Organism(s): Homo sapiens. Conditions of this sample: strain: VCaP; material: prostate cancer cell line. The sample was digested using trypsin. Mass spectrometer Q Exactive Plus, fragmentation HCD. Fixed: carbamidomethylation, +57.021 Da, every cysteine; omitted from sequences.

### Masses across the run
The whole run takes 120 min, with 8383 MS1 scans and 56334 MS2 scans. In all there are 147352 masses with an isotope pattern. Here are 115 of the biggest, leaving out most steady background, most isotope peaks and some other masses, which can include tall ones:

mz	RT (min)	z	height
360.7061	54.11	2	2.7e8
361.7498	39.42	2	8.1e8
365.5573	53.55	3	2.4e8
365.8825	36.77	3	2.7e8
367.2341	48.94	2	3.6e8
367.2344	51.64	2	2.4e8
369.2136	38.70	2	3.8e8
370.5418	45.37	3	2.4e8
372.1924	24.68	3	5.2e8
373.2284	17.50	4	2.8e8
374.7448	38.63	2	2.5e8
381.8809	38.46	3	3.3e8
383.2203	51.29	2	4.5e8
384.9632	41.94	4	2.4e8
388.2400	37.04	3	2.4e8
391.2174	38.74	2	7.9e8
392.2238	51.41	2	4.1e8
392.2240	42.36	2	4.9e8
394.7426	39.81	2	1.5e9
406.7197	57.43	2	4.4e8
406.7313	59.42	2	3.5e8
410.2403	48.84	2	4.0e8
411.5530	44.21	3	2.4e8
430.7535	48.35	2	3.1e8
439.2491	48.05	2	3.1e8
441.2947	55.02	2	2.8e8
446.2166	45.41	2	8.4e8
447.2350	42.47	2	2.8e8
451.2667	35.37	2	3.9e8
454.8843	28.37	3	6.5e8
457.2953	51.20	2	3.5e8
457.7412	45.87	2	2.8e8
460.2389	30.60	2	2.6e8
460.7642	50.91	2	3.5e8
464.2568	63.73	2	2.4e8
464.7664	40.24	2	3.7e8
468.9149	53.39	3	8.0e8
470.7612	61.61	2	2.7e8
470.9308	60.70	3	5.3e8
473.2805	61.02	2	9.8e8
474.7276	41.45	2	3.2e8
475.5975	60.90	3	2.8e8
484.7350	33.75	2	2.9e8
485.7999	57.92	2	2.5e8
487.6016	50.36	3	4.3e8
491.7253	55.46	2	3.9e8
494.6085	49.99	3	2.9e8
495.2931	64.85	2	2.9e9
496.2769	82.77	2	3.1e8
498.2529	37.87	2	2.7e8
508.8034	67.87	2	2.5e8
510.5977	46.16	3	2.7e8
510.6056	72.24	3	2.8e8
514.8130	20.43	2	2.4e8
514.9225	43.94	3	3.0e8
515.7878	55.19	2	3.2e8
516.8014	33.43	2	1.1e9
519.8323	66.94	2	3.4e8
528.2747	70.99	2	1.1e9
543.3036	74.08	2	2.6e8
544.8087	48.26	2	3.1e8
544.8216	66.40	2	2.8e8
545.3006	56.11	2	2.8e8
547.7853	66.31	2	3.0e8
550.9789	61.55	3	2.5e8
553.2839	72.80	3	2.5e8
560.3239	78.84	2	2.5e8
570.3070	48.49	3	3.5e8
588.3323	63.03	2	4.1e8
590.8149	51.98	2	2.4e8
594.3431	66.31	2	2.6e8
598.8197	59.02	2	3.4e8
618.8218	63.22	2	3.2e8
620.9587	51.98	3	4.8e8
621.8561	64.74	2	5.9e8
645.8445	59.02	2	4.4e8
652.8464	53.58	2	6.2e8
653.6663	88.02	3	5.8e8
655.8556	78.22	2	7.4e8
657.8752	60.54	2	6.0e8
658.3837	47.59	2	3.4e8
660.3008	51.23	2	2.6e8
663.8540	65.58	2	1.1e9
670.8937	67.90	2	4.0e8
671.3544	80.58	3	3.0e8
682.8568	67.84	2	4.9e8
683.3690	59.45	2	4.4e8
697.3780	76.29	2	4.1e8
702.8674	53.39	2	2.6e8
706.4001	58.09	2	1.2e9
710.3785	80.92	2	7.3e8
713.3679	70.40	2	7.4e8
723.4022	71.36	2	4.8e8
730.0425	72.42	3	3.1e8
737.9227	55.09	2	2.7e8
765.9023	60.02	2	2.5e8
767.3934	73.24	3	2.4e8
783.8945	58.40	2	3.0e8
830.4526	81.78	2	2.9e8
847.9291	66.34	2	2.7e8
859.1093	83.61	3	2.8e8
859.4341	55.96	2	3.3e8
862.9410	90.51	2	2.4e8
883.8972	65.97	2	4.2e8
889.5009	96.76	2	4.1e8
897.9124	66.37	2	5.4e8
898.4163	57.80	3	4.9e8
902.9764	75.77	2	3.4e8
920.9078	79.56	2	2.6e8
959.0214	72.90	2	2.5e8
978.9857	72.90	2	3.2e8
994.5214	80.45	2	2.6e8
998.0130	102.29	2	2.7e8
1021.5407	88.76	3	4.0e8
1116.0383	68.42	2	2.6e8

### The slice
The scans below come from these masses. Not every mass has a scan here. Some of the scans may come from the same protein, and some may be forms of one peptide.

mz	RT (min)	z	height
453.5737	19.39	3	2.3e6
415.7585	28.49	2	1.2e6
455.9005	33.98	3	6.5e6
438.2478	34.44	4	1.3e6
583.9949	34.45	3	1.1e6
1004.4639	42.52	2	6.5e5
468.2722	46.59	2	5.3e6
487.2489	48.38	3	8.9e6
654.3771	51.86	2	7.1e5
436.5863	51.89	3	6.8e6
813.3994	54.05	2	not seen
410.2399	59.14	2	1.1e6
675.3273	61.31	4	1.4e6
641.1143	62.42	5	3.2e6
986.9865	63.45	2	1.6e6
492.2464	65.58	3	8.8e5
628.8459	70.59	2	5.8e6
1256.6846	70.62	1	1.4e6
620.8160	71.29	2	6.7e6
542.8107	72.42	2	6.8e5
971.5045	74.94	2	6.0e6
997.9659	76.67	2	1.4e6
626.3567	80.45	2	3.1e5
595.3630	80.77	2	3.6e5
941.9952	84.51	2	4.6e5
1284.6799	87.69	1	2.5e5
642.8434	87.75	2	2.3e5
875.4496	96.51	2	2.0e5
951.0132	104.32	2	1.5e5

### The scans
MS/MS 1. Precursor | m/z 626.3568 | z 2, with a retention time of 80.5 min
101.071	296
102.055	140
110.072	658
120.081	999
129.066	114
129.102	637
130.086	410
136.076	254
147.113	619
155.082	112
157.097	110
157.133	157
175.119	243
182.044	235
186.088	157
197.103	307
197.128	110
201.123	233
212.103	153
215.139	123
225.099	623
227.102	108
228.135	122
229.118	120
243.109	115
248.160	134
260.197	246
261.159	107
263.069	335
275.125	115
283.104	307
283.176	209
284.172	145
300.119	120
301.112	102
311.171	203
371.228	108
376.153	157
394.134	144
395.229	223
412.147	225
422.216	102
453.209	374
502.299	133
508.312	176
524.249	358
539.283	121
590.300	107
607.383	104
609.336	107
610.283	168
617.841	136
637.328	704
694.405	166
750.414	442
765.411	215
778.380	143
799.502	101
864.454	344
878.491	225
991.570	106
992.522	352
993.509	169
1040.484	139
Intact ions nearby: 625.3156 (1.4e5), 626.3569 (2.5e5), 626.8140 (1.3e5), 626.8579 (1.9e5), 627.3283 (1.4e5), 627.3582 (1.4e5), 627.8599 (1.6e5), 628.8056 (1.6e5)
Sequence: QNLD(-18.01)ALLNQLK
Match probability: 85%
Next best: none close
From: Cytoplasmic dynein 1 heavy chain 1 (DYNC1H1, Q14204)
Fragment ions:
101.071: a1
129.102: y1-H2O
130.086: y1-NH3
147.113: y1
225.099: b2-H2O
243.109: b2
260.197: y2
371.228: y3-NH3
395.229: int. LD(-18.01)AL
453.209: b4
502.299: y4
524.249: b5
609.336: a6
617.841: precursor-NH3²⁺
637.328: b6
750.414: b7
799.502: y7
864.454: b8
992.522: b9

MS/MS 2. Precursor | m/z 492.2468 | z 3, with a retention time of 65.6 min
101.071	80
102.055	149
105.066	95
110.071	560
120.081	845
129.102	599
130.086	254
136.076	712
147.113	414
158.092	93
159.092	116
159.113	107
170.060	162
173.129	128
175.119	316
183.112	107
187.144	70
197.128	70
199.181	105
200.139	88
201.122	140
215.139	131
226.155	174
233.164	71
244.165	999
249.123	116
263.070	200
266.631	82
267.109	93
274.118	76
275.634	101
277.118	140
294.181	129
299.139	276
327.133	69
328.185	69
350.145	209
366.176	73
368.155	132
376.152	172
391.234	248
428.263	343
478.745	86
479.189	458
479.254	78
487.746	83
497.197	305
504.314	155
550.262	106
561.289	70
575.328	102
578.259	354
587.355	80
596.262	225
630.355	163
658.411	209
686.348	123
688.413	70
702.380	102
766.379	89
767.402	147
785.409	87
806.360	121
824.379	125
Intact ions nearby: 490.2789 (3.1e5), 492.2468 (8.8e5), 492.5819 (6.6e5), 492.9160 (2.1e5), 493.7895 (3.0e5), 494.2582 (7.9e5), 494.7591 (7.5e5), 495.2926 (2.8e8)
Sequence: ETHEVLDM(+15.99)LFPK
Match probability: 99%
Next best: none close
From: RUS family member 1 (RUSF1, Q96GQ5)
Fragment ions:
102.055: a1
110.071: imm. H
120.081: imm. F
129.102: y1-H2O
130.086: y1-NH3
147.113: y1
226.155: y2-H2O
244.165: y2
263.070: int. DM(+15.99)
267.109: int. HE
328.185: int. VLD
350.145: b3-H2O
366.176: int. HEV
368.155: b3
376.152: int. LDM(+15.99)
391.234: y3
479.189: b4-H2O
497.197: b4
504.314: y4
578.259: b5-H2O
587.355: y5-CH4SO
596.262: b5
702.380: y6-CH4SO
766.379: y6
806.360: b7-H2O
824.379: b7
Apparently also in the isolation window: ITREEGVLTLWR (3+), giving y1 175.119, b2 215.139, y4 575.328, b6 686.348, y5 688.413, b7 785.409

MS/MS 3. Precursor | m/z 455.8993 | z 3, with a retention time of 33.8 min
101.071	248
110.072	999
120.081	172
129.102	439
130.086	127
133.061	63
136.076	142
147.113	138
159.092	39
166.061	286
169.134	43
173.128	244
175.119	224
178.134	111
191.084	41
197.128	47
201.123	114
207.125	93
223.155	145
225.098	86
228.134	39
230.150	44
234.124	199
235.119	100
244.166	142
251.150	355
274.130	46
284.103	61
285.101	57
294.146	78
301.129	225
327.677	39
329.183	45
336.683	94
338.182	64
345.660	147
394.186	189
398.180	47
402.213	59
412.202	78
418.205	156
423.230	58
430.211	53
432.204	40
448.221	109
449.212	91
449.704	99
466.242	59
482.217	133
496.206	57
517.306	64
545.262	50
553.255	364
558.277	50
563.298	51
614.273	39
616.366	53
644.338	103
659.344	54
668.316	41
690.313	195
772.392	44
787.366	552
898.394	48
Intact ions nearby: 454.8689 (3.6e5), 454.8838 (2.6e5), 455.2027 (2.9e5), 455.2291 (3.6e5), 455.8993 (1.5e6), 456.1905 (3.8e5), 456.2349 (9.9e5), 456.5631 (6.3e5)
Sequence: LHSLQPHACFR
Match probability: 99%
Next best: none close
From: Cytoplasmic dynein 1 heavy chain 1 (DYNC1H1, Q14204)
Fragment ions:
101.071: imm. Q
110.072: imm. H
120.081: imm. F
173.128: int. SL-CO
175.119: y1
201.123: int. SL
207.125: int. PH-CO
223.155: a2
225.098: int. HS
235.119: int. PH
251.150: b2
329.183: int. SLQ
338.182: b3
345.660: y5²⁺
394.186: y6²⁺
418.205: y10³⁺
449.704: y7-NH3²⁺
466.242: int. HSLQ
482.217: y3
553.255: y4
558.277: y9²⁺
659.344: b6-NH3
690.313: y5
787.366: y6
898.394: y7-NH3

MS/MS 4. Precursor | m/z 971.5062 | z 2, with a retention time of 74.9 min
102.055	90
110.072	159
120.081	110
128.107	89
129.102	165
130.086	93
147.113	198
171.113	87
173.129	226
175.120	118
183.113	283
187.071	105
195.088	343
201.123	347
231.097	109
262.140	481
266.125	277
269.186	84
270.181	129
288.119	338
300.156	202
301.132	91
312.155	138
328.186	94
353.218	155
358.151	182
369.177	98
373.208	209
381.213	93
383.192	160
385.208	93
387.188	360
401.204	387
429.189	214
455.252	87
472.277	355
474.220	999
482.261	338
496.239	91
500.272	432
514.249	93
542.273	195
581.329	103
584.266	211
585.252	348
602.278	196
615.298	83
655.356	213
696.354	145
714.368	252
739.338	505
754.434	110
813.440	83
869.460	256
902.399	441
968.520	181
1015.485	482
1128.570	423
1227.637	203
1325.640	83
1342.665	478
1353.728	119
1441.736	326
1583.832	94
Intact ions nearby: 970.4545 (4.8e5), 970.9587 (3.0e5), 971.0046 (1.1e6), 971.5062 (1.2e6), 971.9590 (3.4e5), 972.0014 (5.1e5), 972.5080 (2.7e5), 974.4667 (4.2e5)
Sequence: unidentified

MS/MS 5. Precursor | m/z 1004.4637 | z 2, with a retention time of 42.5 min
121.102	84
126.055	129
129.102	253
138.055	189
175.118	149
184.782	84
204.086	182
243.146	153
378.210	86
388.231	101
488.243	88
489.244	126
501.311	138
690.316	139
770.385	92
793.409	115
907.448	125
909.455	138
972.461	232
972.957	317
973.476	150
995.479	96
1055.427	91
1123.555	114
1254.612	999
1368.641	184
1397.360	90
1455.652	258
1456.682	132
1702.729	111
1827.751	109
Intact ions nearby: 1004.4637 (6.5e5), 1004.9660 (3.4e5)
Sequence: KNYM(+15.99)SNPSYNYEIVNR
Match probability: 99%
Next best: none close
From: Cytoplasmic dynein 1 heavy chain 1 (DYNC1H1, Q14204)
Fragment ions:
175.118: y1
243.146: b2
378.210: a3
388.231: y3
489.244: b4-CH4SO
501.311: y4
690.316: b6-CH4SO
793.409: y6
907.448: y7
972.461: precursor-CH4SO²⁺
972.957: precursor-CH4SO²⁺ M+1
995.479: precursor-H2O²⁺
1254.612: y10
1368.641: y11
1455.652: y12
1702.729: b14-NH3

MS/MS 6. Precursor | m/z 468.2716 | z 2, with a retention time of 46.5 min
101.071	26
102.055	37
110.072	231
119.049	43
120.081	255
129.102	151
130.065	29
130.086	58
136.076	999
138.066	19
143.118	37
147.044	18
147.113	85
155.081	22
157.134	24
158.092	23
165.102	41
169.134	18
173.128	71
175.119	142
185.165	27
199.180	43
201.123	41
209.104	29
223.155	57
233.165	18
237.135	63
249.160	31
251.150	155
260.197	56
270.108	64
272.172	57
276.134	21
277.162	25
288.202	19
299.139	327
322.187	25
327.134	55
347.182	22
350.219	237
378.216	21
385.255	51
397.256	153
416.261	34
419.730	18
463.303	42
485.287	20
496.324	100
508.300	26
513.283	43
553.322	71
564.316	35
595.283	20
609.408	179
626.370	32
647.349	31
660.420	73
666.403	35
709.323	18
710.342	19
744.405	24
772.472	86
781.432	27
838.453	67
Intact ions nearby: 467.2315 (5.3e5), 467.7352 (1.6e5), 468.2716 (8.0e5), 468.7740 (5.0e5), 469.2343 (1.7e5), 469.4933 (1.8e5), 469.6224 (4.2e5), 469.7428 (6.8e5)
Sequence: YYIVHLK
Match probability: 99%
Next best: none close
From: Dual specificity tyrosine-phosphorylation-regulated kinase 1A (DYRK1A, Q13627) (or a close relative)
Fragment ions:
110.072: imm. H
129.102: y1-H2O
130.086: y1-NH3
136.076: imm. Y
147.113: y1
223.155: int. HL-CO
237.135: int. VH
251.150: int. HL
260.197: y2
299.139: a2
327.134: b2
350.219: int. IVH
397.256: y3
463.303: int. IVHL
496.324: y4
513.283: int. YIVH
609.408: y5
772.472: y6

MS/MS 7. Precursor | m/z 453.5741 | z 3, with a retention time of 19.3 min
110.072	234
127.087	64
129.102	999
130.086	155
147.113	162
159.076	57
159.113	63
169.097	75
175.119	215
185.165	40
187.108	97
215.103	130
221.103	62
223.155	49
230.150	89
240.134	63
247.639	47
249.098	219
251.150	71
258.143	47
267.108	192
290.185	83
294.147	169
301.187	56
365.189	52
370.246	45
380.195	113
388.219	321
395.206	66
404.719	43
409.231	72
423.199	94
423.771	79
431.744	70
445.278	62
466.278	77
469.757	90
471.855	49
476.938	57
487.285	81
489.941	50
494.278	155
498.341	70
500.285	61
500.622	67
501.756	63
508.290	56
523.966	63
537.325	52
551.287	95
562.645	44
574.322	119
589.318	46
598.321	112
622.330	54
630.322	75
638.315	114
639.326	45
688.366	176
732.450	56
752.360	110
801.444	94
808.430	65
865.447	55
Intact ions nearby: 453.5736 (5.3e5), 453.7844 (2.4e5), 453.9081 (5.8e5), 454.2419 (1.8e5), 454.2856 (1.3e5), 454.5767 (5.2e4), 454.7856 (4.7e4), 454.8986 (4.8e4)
Sequence: VKEHINSVSAM(+15.99)K
Match probability: 99%
Next best: none close
From: Cytoplasmic dynein 1 heavy chain 1 (DYNC1H1, Q14204)
Fragment ions:
110.072: imm. H
129.102: y1-H2O
130.086: y1-NH3
147.113: y1
230.150: y2-CH4SO
240.134: int. VSA-H2O
247.639: b4²⁺
258.143: int. VSA
294.147: y2
301.187: y3-CH4SO
365.189: y3
380.195: int. EHI
388.219: y4-CH4SO
395.206: int. KEH
404.719: b7²⁺
466.278: a4
469.757: y9-CH4SO²⁺
487.285: y5-CH4SO
494.278: b4
501.756: y9²⁺
508.290: int. KEHI
551.287: y5
574.322: y6-CH4SO
598.321: y11-CH4SO²⁺
630.322: y11²⁺
638.315: y6
688.366: y7-CH4SO
752.360: y7
801.444: y8-CH4SO
808.430: b7
865.447: y8

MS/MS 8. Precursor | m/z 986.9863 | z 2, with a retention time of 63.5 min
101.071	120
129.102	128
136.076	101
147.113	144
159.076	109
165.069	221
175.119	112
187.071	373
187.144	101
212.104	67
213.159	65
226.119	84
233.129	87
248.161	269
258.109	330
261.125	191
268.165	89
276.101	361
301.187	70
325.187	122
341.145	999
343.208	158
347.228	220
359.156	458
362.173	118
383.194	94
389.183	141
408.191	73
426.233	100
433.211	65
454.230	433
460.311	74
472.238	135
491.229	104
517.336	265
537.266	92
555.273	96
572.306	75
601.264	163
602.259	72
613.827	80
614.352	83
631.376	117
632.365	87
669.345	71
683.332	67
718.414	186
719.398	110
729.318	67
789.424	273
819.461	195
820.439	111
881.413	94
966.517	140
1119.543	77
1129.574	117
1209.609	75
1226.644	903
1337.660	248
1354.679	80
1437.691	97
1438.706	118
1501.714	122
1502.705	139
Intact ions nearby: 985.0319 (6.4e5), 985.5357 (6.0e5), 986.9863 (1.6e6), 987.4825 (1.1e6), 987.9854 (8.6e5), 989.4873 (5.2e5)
Sequence: DAATIM(+15.99)QPYFTSNGLVTK
Match probability: 99%
Next best: none close
From: Cytoplasmic dynein 1 heavy chain 1 (DYNC1H1, Q14204)
Fragment ions:
101.071: imm. Q
129.102: y1-H2O
136.076: imm. Y
147.113: y1
159.076: a2
187.071: b2
213.159: int. LV
226.119: int. QP
233.129: int. IM(+15.99)-CO
248.161: y2
258.109: b3
261.125: int. IM(+15.99)
276.101: int. M(+15.99)Q
341.145: b4-H2O
347.228: y3
359.156: b4
362.173: int. TIM(+15.99)
389.183: int. IM(+15.99)Q
408.191: int. PYF
433.211: int. ATIM(+15.99)
454.230: b5-H2O
460.311: y4
472.238: b5
517.336: y5
555.273: b6-CH4SO
601.264: b6-H2O
613.827: y11²⁺
614.352: y6-NH3
631.376: y6
669.345: y12-NH3²⁺
683.332: b7-CH4SO
718.414: y7
729.318: b7-H2O
819.461: y8
966.517: y9
1129.574: y10
1209.609: y11-NH3
1226.644: y11
1337.660: y12-NH3
1354.679: y12
1501.714: y13
1502.705: y13 M+1

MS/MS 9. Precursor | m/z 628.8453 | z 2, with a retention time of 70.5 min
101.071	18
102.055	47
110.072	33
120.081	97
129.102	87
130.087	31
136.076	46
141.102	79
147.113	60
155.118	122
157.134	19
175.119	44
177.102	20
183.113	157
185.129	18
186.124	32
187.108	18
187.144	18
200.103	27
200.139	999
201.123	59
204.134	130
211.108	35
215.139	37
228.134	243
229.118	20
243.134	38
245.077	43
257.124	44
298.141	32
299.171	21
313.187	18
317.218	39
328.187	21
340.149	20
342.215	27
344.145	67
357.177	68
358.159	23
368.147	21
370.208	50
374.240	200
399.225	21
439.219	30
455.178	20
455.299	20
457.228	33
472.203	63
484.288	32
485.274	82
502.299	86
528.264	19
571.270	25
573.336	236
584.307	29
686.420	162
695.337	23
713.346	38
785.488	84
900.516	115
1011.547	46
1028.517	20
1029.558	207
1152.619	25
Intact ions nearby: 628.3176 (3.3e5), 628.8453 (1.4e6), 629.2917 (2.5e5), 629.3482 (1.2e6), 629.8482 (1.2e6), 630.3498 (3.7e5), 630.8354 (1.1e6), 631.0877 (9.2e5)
Sequence: NIEDVIAQGIGK
Match probability: 99%
Next best: none close
From: Large ribosomal subunit protein P2 (RPLP2, P05387)
Fragment ions:
101.071: imm. Q
102.055: imm. E
129.102: y1-H2O
130.087: y1-NH3
147.113: y1
157.134: int. IA-CO
185.129: int. IA
186.124: y2-H2O
187.108: y2-NH3
200.103: int. AQ
200.139: a2
204.134: y2
211.108: b2-NH3
215.139: int. IE-CO
228.134: b2
243.134: int. IE
245.077: int. ED
257.124: int. AQG
299.171: int. QGI
313.187: int. IAQ
317.218: y3
328.187: int. DVI
340.149: b3-NH3
344.145: int. EDV
357.177: b3
358.159: int. IED
370.208: int. IAQG
374.240: y4
399.225: int. DVIA
455.178: b4-NH3
457.228: int. IEDV
472.203: b4
485.274: y5-NH3
502.299: y5
571.270: b5
573.336: y6
686.420: y7
785.488: y8
900.516: y9
1011.547: y10-H2O
1029.558: y10

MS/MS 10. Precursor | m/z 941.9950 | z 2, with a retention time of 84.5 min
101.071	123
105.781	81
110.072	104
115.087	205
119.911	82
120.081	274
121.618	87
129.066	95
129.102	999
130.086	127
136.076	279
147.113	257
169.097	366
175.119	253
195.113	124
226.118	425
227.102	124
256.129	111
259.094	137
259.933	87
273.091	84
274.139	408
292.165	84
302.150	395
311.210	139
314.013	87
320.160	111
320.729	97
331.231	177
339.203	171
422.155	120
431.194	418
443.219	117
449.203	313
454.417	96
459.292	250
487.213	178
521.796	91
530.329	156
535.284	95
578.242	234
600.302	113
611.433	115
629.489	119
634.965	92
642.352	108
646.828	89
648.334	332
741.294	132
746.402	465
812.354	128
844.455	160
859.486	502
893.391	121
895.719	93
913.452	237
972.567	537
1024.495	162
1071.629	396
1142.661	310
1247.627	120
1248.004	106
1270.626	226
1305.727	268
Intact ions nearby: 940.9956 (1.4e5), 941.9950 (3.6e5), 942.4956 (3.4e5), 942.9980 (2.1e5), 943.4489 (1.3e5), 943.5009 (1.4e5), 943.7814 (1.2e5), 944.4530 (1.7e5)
Sequence: (+27.99)-YKEEYAVLISEAQAIK
Match probability: 85%
Next best: none close
From: Cytoplasmic dynein 1 heavy chain 1 (DYNC1H1, Q14204)
Fragment ions:
101.071: imm. Q
129.102: y1-H2O
130.086: y1-NH3
136.076: imm. Y
147.113: y1
259.094: int. EE
292.165: a2
302.150: b2-H2O
320.160: b2
331.231: y3
422.155: int. EEY
431.194: b3-H2O
449.203: b3
459.292: y4
530.329: y5
578.242: b4
642.352: y6-NH3
746.402: y7
812.354: b6
859.486: y8
893.391: b7-H2O
972.567: y9
1024.495: b8
1071.629: y10
1142.661: y11
1305.727: y12

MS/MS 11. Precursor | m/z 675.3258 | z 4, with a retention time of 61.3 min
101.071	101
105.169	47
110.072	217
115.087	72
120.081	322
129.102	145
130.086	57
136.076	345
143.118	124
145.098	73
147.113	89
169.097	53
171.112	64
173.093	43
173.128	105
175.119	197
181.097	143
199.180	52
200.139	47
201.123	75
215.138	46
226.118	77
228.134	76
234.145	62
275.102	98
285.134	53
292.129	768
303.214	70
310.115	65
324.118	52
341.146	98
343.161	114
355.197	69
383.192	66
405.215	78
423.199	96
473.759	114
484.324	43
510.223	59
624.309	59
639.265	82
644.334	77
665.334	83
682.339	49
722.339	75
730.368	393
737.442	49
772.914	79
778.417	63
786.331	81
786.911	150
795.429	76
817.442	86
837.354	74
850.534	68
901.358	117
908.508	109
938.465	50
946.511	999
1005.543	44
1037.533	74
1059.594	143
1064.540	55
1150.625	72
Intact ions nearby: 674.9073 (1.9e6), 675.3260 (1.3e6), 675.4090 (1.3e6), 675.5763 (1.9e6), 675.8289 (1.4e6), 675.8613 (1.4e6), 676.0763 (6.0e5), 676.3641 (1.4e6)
Sequence: TANSHLSNLVLHGDIPQDFEM(+15.99)ESK
Match probability: 99%
Next best: none close
From: Ubiquitin carboxyl-terminal hydrolase 16 (USP16, Q9Y5T5)
Fragment ions:
101.071: imm. Q
110.072: imm. H
120.081: imm. F
129.102: y1-H2O
130.086: y1-NH3
145.098: a2
147.113: y1
173.093: b2
234.145: y2
310.115: int. HGD
341.146: int. PQD
383.192: int. GDIP
423.199: int. LHGD
510.223: y4
624.309: b6
639.265: y5
644.334: b12²⁺
722.339: y6-CH4SO
730.368: b14²⁺
786.331: y6
786.911: b15²⁺
901.358: y7
938.465: b9
1037.533: b10
1150.625: b11

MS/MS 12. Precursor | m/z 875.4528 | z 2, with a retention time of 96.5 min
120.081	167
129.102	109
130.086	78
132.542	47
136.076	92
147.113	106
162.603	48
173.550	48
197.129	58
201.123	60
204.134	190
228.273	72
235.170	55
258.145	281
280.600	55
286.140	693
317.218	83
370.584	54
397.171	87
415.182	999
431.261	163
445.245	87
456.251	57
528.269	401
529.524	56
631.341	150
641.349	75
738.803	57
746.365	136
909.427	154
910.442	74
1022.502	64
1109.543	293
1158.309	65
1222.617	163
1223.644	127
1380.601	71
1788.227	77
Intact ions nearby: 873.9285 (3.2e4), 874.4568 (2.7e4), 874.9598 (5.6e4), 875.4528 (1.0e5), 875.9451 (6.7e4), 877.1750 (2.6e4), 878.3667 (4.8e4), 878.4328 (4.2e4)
Sequence: (+27.99)-SGIEILSLYDAENLGK
Match probability: 85%
Next best: none close
From: Long-chain-fatty-acid--CoA ligase 5 (ACSL5, Q9ULC5)
Fragment ions:
129.102: y1-H2O
130.086: y1-NH3
136.076: imm. Y
147.113: y1
201.123: int. LS
204.134: y2
258.145: a3
286.140: b3
317.218: y3
397.171: b4-H2O
415.182: b4
431.261: y4
528.269: b5
631.341: y6
641.349: b6
746.365: y7
909.427: y8
1109.543: y10
1222.617: y11

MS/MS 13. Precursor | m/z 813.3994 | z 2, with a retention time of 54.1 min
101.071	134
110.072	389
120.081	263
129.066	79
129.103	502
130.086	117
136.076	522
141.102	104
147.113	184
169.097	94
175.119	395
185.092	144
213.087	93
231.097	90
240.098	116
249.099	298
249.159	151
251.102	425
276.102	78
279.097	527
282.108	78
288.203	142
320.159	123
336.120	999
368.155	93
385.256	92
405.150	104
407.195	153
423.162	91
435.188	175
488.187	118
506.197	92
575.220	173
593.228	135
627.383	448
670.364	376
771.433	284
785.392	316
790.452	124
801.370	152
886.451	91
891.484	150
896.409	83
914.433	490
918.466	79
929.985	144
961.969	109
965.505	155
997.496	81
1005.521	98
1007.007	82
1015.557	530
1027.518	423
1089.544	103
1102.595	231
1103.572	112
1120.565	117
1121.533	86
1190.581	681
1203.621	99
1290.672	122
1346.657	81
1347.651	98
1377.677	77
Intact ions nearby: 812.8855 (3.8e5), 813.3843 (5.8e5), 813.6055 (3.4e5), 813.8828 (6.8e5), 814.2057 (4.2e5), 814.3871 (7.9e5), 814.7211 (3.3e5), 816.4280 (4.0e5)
Sequence: (-17.03)-QHSSTSPFPTSTPLR
Match probability: 99%
Next best: none close
From: Chromatin assembly factor 1 subunit A (CHAF1A, Q13111)
Fragment ions:
101.071: imm. Q
110.072: imm. H
120.081: imm. F
175.119: y1
249.099: b2
288.203: y2
385.256: y3
405.150: b4-H2O
423.162: b4
506.197: b5-H2O
593.228: b6-H2O
771.433: y7
1015.557: y9
1102.595: y10
1203.621: y11
1290.672: y12
1377.677: y13

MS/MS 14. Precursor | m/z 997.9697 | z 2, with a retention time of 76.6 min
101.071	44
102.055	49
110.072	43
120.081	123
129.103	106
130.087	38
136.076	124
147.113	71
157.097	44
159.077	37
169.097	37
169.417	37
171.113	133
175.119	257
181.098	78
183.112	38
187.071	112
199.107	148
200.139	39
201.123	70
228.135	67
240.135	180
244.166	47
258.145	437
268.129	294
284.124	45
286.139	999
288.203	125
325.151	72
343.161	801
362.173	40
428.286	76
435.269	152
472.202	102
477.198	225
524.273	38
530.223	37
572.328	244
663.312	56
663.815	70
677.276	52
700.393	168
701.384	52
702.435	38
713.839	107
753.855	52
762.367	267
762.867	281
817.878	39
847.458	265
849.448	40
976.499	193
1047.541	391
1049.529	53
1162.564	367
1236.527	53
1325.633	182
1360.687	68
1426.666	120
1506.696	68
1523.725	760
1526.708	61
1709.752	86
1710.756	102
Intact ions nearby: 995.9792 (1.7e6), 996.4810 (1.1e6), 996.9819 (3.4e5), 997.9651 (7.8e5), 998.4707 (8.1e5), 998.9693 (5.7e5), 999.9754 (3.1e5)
Sequence: (+27.99)-GTVGEPTYDAEFQHFLR
Match probability: 85%
Next best: none close
From: Cytoplasmic dynein 1 heavy chain 1 (DYNC1H1, Q14204)
Fragment ions:
101.071: imm. Q
102.055: imm. E
110.072: imm. H
120.081: imm. F
129.103: int. VG-CO
136.076: imm. Y
157.097: int. VG
159.077: a2
171.113: int. PT-CO
175.119: y1
181.098: int. PT-H2O
183.112: int. TV-H2O
187.071: b2
199.107: int. PT
201.123: int. TV
258.145: a3
268.129: b3-H2O
284.124: int. GEP
286.139: b3
288.203: y2
325.151: b4-H2O
343.161: b4
362.173: int. PTY
435.269: y3
472.202: b5
477.198: int. PTYD
524.273: y8²⁺
572.328: y4
663.312: y10²⁺
663.815: y10²⁺ M+1
677.276: int. PTYDAE
700.393: y5
713.839: y11²⁺
753.855: y12-NH3²⁺
762.367: y12²⁺
762.867: y12²⁺ M+1
817.878: y13-H2O²⁺
847.458: y6
976.499: y7
1047.541: y8
1162.564: y9
1325.633: y10
1426.666: y11
1506.696: y12-NH3
1523.725: y12

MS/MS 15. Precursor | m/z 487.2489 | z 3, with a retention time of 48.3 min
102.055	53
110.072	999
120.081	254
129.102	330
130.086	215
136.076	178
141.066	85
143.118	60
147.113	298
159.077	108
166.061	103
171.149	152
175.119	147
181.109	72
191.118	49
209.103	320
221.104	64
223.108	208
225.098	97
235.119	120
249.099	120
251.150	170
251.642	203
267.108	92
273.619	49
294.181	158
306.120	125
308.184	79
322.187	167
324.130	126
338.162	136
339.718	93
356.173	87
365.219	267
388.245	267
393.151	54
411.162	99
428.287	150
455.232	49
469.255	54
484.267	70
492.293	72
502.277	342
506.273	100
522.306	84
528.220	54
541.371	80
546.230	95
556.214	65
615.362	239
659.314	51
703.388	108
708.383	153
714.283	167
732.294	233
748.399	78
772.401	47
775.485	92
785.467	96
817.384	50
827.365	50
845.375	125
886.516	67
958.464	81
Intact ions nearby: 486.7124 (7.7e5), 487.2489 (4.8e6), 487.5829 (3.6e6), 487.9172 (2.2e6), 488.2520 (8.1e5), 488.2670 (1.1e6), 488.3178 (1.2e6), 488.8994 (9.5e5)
Sequence: GEHSYTGIIHAFK
Match probability: 99%
Next best: none close
From: Solute carrier family 25 member 16 (SLC25A16, P16260)
Fragment ions:
102.055: imm. E
110.072: imm. H
120.081: imm. F
129.102: y1-H2O
130.086: y1-NH3
136.076: imm. Y
147.113: y1
159.077: a2
181.109: int. HA-CO
209.103: int. HA
225.098: int. HS
249.099: int. EH-H2O
251.150: int. IH
251.642: y4²⁺
267.108: int. EH
294.181: y2
306.120: b3-H2O
308.184: y5²⁺
322.187: int. IHA
324.130: b3
356.173: int. HAF
365.219: y3
393.151: b4-H2O
411.162: b4
469.255: int. IHAF
484.267: y4-H2O
502.277: y4
556.214: b5-H2O
615.362: y5
714.283: b7-H2O
732.294: b7
785.467: y7
817.384: a8
827.365: b8-H2O
845.375: b8
886.516: y8
958.464: b9

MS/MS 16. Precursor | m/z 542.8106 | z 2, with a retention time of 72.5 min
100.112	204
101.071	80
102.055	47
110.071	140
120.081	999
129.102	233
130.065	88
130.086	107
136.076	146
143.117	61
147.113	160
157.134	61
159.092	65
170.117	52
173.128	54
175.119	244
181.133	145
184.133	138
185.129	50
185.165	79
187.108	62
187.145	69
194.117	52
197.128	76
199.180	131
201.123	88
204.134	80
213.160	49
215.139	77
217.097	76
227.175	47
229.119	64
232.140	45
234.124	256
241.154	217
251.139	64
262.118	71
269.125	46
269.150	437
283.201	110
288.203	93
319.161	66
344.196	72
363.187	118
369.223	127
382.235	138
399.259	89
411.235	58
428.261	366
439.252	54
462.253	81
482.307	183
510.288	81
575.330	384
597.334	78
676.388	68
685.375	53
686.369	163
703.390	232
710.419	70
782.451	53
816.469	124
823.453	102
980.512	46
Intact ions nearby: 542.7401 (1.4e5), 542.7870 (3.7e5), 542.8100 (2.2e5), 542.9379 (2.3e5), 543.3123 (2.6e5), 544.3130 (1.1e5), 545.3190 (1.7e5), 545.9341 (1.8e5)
Sequence: VGFALDLPPR
Match probability: 85%
Next best: none close
From: WW domain-binding protein 11 (WBP11, Q9Y2W2)
Fragment ions:
120.081: imm. F
129.102: a2
175.119: y1
369.223: y3
439.252: int. LDLP
482.307: y4
597.334: y5
710.419: y6

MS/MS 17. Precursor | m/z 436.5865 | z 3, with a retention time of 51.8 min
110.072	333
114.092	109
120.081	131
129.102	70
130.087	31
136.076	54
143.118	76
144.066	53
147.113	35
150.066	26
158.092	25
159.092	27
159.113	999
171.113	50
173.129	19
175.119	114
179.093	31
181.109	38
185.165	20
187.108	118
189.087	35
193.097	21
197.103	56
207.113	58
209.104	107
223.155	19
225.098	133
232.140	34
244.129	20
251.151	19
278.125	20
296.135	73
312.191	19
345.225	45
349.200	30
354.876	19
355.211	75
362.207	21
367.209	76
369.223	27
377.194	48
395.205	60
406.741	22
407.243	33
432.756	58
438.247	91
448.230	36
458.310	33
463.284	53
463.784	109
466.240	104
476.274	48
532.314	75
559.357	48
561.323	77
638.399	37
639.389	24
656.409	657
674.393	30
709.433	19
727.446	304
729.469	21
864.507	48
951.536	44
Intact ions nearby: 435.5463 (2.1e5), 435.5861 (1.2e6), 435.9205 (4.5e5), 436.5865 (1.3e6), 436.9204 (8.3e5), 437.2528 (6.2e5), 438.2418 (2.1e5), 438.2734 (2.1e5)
Sequence: SVGLSHAPTLLGR
Match probability: 99%
Next best: none close
From: Solute carrier family 25 member 16 (SLC25A16, P16260)
Fragment ions:
110.072: imm. H
143.118: int. GL-CO
158.092: y1-NH3
159.113: a2
171.113: int. GL
175.119: y1
181.109: int. HA-CO
187.108: b2
197.103: int. SH-CO
209.104: int. HA
225.098: int. SH
232.140: y2
244.129: b3
278.125: int. SHA-H2O
296.135: int. SHA
312.191: int. PTL
345.225: y3
395.205: int. GLSH
432.756: y8²⁺
458.310: y4
476.274: y9²⁺
559.357: y5
561.323: y11²⁺
638.399: y6-H2O
639.389: y6-NH3
656.409: y6
709.433: y7-H2O
727.446: y7
864.507: y8
951.536: y9

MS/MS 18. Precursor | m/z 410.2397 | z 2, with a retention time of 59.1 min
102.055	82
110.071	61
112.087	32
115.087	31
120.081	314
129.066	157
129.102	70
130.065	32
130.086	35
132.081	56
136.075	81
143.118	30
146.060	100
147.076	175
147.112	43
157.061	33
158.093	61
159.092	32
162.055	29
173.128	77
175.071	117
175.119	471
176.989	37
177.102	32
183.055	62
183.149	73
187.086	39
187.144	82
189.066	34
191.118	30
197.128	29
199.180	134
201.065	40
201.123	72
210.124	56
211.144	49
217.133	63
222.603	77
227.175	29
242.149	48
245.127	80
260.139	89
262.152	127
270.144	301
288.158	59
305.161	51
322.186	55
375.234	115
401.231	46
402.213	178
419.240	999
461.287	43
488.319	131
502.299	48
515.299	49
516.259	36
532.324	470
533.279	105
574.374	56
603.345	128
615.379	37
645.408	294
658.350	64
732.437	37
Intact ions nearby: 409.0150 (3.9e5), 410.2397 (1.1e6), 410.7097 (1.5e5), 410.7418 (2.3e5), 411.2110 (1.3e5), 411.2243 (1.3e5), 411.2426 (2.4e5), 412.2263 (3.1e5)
Sequence: SSIIPFR
Match probability: 99%
Next best: none close
From: Protein zer-1 homolog (ZER1, Q7Z7L7)
Fragment ions:
112.087: imm. R-NH3
120.081: imm. F
147.076: a2
157.061: b2-H2O
158.093: y1-NH3
173.128: int. SI-CO
175.071: b2
175.119: y1
183.149: int. IP-CO
199.180: int. II-CO
201.123: int. SI
211.144: int. IP
217.133: int. PF-CO
227.175: int. II
245.127: int. PF
270.144: b3-H2O
288.158: b3
305.161: y2-NH3
322.186: y2
401.231: precursor-H2O²⁺
402.213: y3-NH3
419.240: y3
515.299: y4-NH3
532.324: y4
645.408: y5
732.437: y6

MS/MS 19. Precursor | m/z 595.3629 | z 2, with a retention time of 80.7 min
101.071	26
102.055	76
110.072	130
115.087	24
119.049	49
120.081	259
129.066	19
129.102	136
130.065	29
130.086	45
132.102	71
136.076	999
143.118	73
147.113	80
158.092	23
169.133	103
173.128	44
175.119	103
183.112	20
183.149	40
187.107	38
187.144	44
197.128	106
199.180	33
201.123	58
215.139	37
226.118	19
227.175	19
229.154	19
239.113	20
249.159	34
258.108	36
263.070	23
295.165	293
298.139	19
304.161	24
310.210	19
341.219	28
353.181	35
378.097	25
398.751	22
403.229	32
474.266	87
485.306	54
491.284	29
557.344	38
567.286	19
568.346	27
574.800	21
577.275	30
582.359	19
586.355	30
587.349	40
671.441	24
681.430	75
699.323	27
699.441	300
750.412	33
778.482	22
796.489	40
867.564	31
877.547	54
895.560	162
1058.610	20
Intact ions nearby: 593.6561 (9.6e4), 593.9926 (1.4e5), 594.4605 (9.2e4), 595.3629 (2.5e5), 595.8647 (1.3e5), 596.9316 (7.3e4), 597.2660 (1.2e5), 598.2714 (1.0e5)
Sequence: KASVVTLPVYL
Match probability: 99%
Next best: none close
From: Cytoplasmic dynein 1 heavy chain 1 (DYNC1H1, Q14204)
Fragment ions:
132.102: y1
136.076: imm. Y
169.133: int. PV-CO
173.128: int. VT-CO
183.112: b2-NH3
187.107: int. SV
187.144: int. TL-CO
197.128: int. PV
201.123: int. VT
215.139: int. TL
295.165: y2
310.210: int. LPV
341.219: b7-H2O²⁺
398.751: b8²⁺
485.306: b5
491.284: y4
568.346: b6-H2O
586.355: b6
671.441: a7
681.430: b7-H2O
699.441: b7
778.482: b8-H2O
796.489: b8
867.564: a9
877.547: b9-H2O
895.560: b9
1058.610: b10

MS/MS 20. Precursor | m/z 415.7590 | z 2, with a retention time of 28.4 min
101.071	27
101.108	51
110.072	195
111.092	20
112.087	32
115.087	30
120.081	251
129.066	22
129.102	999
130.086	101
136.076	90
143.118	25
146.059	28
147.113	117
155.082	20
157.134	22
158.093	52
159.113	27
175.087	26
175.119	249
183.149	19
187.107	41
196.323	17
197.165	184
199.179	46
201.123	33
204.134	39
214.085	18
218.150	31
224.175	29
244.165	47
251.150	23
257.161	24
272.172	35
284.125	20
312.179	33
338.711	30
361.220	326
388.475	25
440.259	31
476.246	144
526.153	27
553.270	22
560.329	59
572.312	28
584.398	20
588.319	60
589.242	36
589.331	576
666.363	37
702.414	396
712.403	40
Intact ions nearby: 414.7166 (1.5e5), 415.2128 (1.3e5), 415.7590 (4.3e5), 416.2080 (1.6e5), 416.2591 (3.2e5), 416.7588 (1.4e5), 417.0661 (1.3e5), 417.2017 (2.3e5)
Sequence: KIIDSVR
Match probability: 99%
Next best: none close
From: Cytoplasmic dynein 1 heavy chain 1 (DYNC1H1, Q14204)
Fragment ions:
101.108: a1
112.087: imm. R-NH3
158.093: y1-NH3
175.119: y1
224.175: b2-H2O
257.161: y2-NH3
361.220: y3
476.246: y4
589.331: y5
702.414: y6

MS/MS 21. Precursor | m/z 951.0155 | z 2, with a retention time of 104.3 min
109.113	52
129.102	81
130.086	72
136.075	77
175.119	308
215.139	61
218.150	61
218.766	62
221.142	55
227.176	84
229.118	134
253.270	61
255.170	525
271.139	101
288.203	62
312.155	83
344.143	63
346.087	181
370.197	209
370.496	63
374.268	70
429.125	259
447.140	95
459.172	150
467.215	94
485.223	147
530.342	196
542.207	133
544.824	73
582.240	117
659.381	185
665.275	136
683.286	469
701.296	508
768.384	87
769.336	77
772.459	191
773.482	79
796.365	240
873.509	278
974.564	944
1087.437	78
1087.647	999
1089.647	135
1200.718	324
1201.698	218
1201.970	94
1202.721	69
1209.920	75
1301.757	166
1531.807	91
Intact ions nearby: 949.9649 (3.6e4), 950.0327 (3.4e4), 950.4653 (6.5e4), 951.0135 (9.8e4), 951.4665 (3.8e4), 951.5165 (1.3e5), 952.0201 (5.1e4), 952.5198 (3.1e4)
Sequence: (+27.99)-ILDDDTIITTLENLKR
Match probability: 85%
Next best: none close
From: Cytoplasmic dynein 1 heavy chain 1 (DYNC1H1, Q14204)
Fragment ions:
175.119: y1
215.139: int. TI
227.176: a2
229.118: int. LD
255.170: b2
344.143: int. LDD
346.087: int. DDD
370.197: b3
459.172: int. LDDD
467.215: b4-H2O
485.223: b4
530.342: y4
582.240: b5-H2O
659.381: y5
683.286: b6-H2O
701.296: b6
772.459: y6
796.365: b7-H2O
873.509: y7
974.564: y8
1087.647: y9
1200.718: y10
1301.757: y11
1531.807: y13

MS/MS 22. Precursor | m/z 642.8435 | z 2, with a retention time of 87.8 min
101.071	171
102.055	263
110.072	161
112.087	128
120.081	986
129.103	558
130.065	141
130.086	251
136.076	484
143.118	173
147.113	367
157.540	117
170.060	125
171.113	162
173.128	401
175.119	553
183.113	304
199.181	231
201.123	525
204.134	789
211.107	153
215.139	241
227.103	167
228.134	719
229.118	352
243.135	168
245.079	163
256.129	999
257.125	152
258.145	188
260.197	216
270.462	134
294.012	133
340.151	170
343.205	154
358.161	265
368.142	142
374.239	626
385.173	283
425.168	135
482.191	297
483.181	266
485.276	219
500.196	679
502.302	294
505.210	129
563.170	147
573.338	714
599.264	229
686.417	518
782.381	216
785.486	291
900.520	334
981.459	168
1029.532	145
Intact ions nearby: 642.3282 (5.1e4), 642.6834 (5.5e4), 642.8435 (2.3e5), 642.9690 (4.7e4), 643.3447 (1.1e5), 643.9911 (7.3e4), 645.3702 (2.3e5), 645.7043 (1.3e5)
Relative to scan 9, this peptide measures about 28.00 Da heavier. Shared peaks include scan 9's y1, y2, y4, y5, y6, y7, y8 and y9. Shifted by that mass: that scan's b2 to 256.129, b3 to 385.173, b4 to 500.196, b5 to 599.264.
Sequence: (+27.99)-NIEDVIAQGIGK
Match probability: 85%
Next best: none close
From: Large ribosomal subunit protein P2 (RPLP2, P05387)
Fragment ions:
101.071: imm. Q
102.055: imm. E
129.103: y1-H2O
130.086: y1-NH3
143.118: int. GI-CO
147.113: y1
171.113: int. GI
204.134: y2
215.139: int. IE-CO
228.134: a2
243.135: int. IE
245.079: int. ED
256.129: b2
257.125: int. AQG
340.151: int. IED-H2O
358.161: int. IED
368.142: b3-NH3
374.239: y4
385.173: b3
482.191: b4-H2O
483.181: b4-NH3
485.276: y5-NH3
500.196: b4
502.302: y5
573.338: y6
599.264: b5
686.417: y7
785.486: y8
900.520: y9

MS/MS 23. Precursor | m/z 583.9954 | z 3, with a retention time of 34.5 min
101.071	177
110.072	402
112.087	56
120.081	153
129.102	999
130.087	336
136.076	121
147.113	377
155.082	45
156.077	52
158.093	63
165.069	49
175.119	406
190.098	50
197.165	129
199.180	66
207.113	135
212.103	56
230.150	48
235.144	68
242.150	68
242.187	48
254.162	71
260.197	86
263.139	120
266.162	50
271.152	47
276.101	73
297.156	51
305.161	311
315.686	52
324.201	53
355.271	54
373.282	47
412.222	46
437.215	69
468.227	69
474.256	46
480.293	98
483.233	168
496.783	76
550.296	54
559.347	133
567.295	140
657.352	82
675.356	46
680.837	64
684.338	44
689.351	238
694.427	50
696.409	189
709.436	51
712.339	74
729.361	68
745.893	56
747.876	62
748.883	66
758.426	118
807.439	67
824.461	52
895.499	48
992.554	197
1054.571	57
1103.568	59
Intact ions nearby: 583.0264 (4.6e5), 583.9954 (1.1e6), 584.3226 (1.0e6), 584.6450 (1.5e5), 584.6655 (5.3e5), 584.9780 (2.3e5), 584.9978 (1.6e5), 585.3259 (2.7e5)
Sequence: KLLQM(+15.99)QPAQHGEIIK
Match probability: 99%
Next best: none close
From: AP-3 complex subunit beta-2 (AP3B2, Q13367) (or a close relative)
Fragment ions:
101.071: imm. Q
110.072: imm. H
129.102: y1-H2O
130.087: y1-NH3
147.113: y1
242.187: b2
260.197: y2
297.156: int. QPA
315.686: b5²⁺
355.271: b3
373.282: y3
437.215: int. HGEI
496.783: y9²⁺
559.347: y5
680.837: b12-NH3²⁺
689.351: b12²⁺
694.427: b6-CH4SO
696.409: y6
745.893: b13²⁺
758.426: b6
807.439: y7-NH3
824.461: y7
895.499: y8
992.554: y9
1054.571: b9

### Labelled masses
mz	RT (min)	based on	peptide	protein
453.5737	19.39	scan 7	VKEHINSVSAM(+15.99)K	DYNC1H1
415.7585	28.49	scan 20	KIIDSVR	DYNC1H1
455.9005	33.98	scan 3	LHSLQPHACFR	DYNC1H1
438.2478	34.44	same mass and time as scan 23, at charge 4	KLLQM(+15.99)QPAQHGEIIK	AP3B2 (or a close relative)
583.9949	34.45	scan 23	KLLQM(+15.99)QPAQHGEIIK	AP3B2 (or a close relative)
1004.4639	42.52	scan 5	KNYM(+15.99)SNPSYNYEIVNR	DYNC1H1
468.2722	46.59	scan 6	YYIVHLK	DYRK1A (or a close relative)
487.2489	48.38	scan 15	GEHSYTGIIHAFK	SLC25A16
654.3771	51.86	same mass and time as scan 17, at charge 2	SVGLSHAPTLLGR	SLC25A16
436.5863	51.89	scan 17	SVGLSHAPTLLGR	SLC25A16
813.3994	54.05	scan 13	(-17.03)-QHSSTSPFPTSTPLR	CHAF1A
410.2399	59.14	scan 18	SSIIPFR	ZER1
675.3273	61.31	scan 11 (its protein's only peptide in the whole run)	TANSHLSNLVLHGDIPQDFEM(+15.99)ESK	USP16 (rests on one peptide)
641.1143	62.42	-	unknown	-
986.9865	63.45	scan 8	DAATIM(+15.99)QPYFTSNGLVTK	DYNC1H1
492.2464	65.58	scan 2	ETHEVLDM(+15.99)LFPK	RUSF1
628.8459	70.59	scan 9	NIEDVIAQGIGK	RPLP2
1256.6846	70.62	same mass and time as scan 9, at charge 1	NIEDVIAQGIGK	RPLP2
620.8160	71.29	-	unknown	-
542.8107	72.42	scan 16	VGFALDLPPR	WBP11
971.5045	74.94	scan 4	unknown	-
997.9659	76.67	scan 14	(+27.99)-GTVGEPTYDAEFQHFLR	DYNC1H1
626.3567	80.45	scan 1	QNLD(-18.01)ALLNQLK	DYNC1H1
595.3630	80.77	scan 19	KASVVTLPVYL	DYNC1H1
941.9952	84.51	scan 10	(+27.99)-YKEEYAVLISEAQAIK	DYNC1H1
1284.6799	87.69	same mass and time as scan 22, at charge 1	(+27.99)-NIEDVIAQGIGK	RPLP2
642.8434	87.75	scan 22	(+27.99)-NIEDVIAQGIGK	RPLP2
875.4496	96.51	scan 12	(+27.99)-SGIEILSLYDAENLGK	ACSL5
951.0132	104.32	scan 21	(+27.99)-ILDDDTIITTLENLKR	DYNC1H1

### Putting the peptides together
- Scans 1, 3, 5, 7, 8, 10, 14, 19, 20 and 21: 10 peptides of Cytoplasmic dynein 1 heavy chain 1 (DYNC1H1, Q14204). These scans cover residues 1361-1371, 1497-1508, 2286-2292, 2418-2435, 3369-3384, 3447-3462, 3760-3775, 3894-3910, 4113-4123 and 4601-4611 of its 4646 residues.
- Scans 15 and 17: 2 peptides of Solute carrier family 25 member 16 (SLC25A16, P16260). These scans cover residues 164-176 and 215-227 of its 332 residues.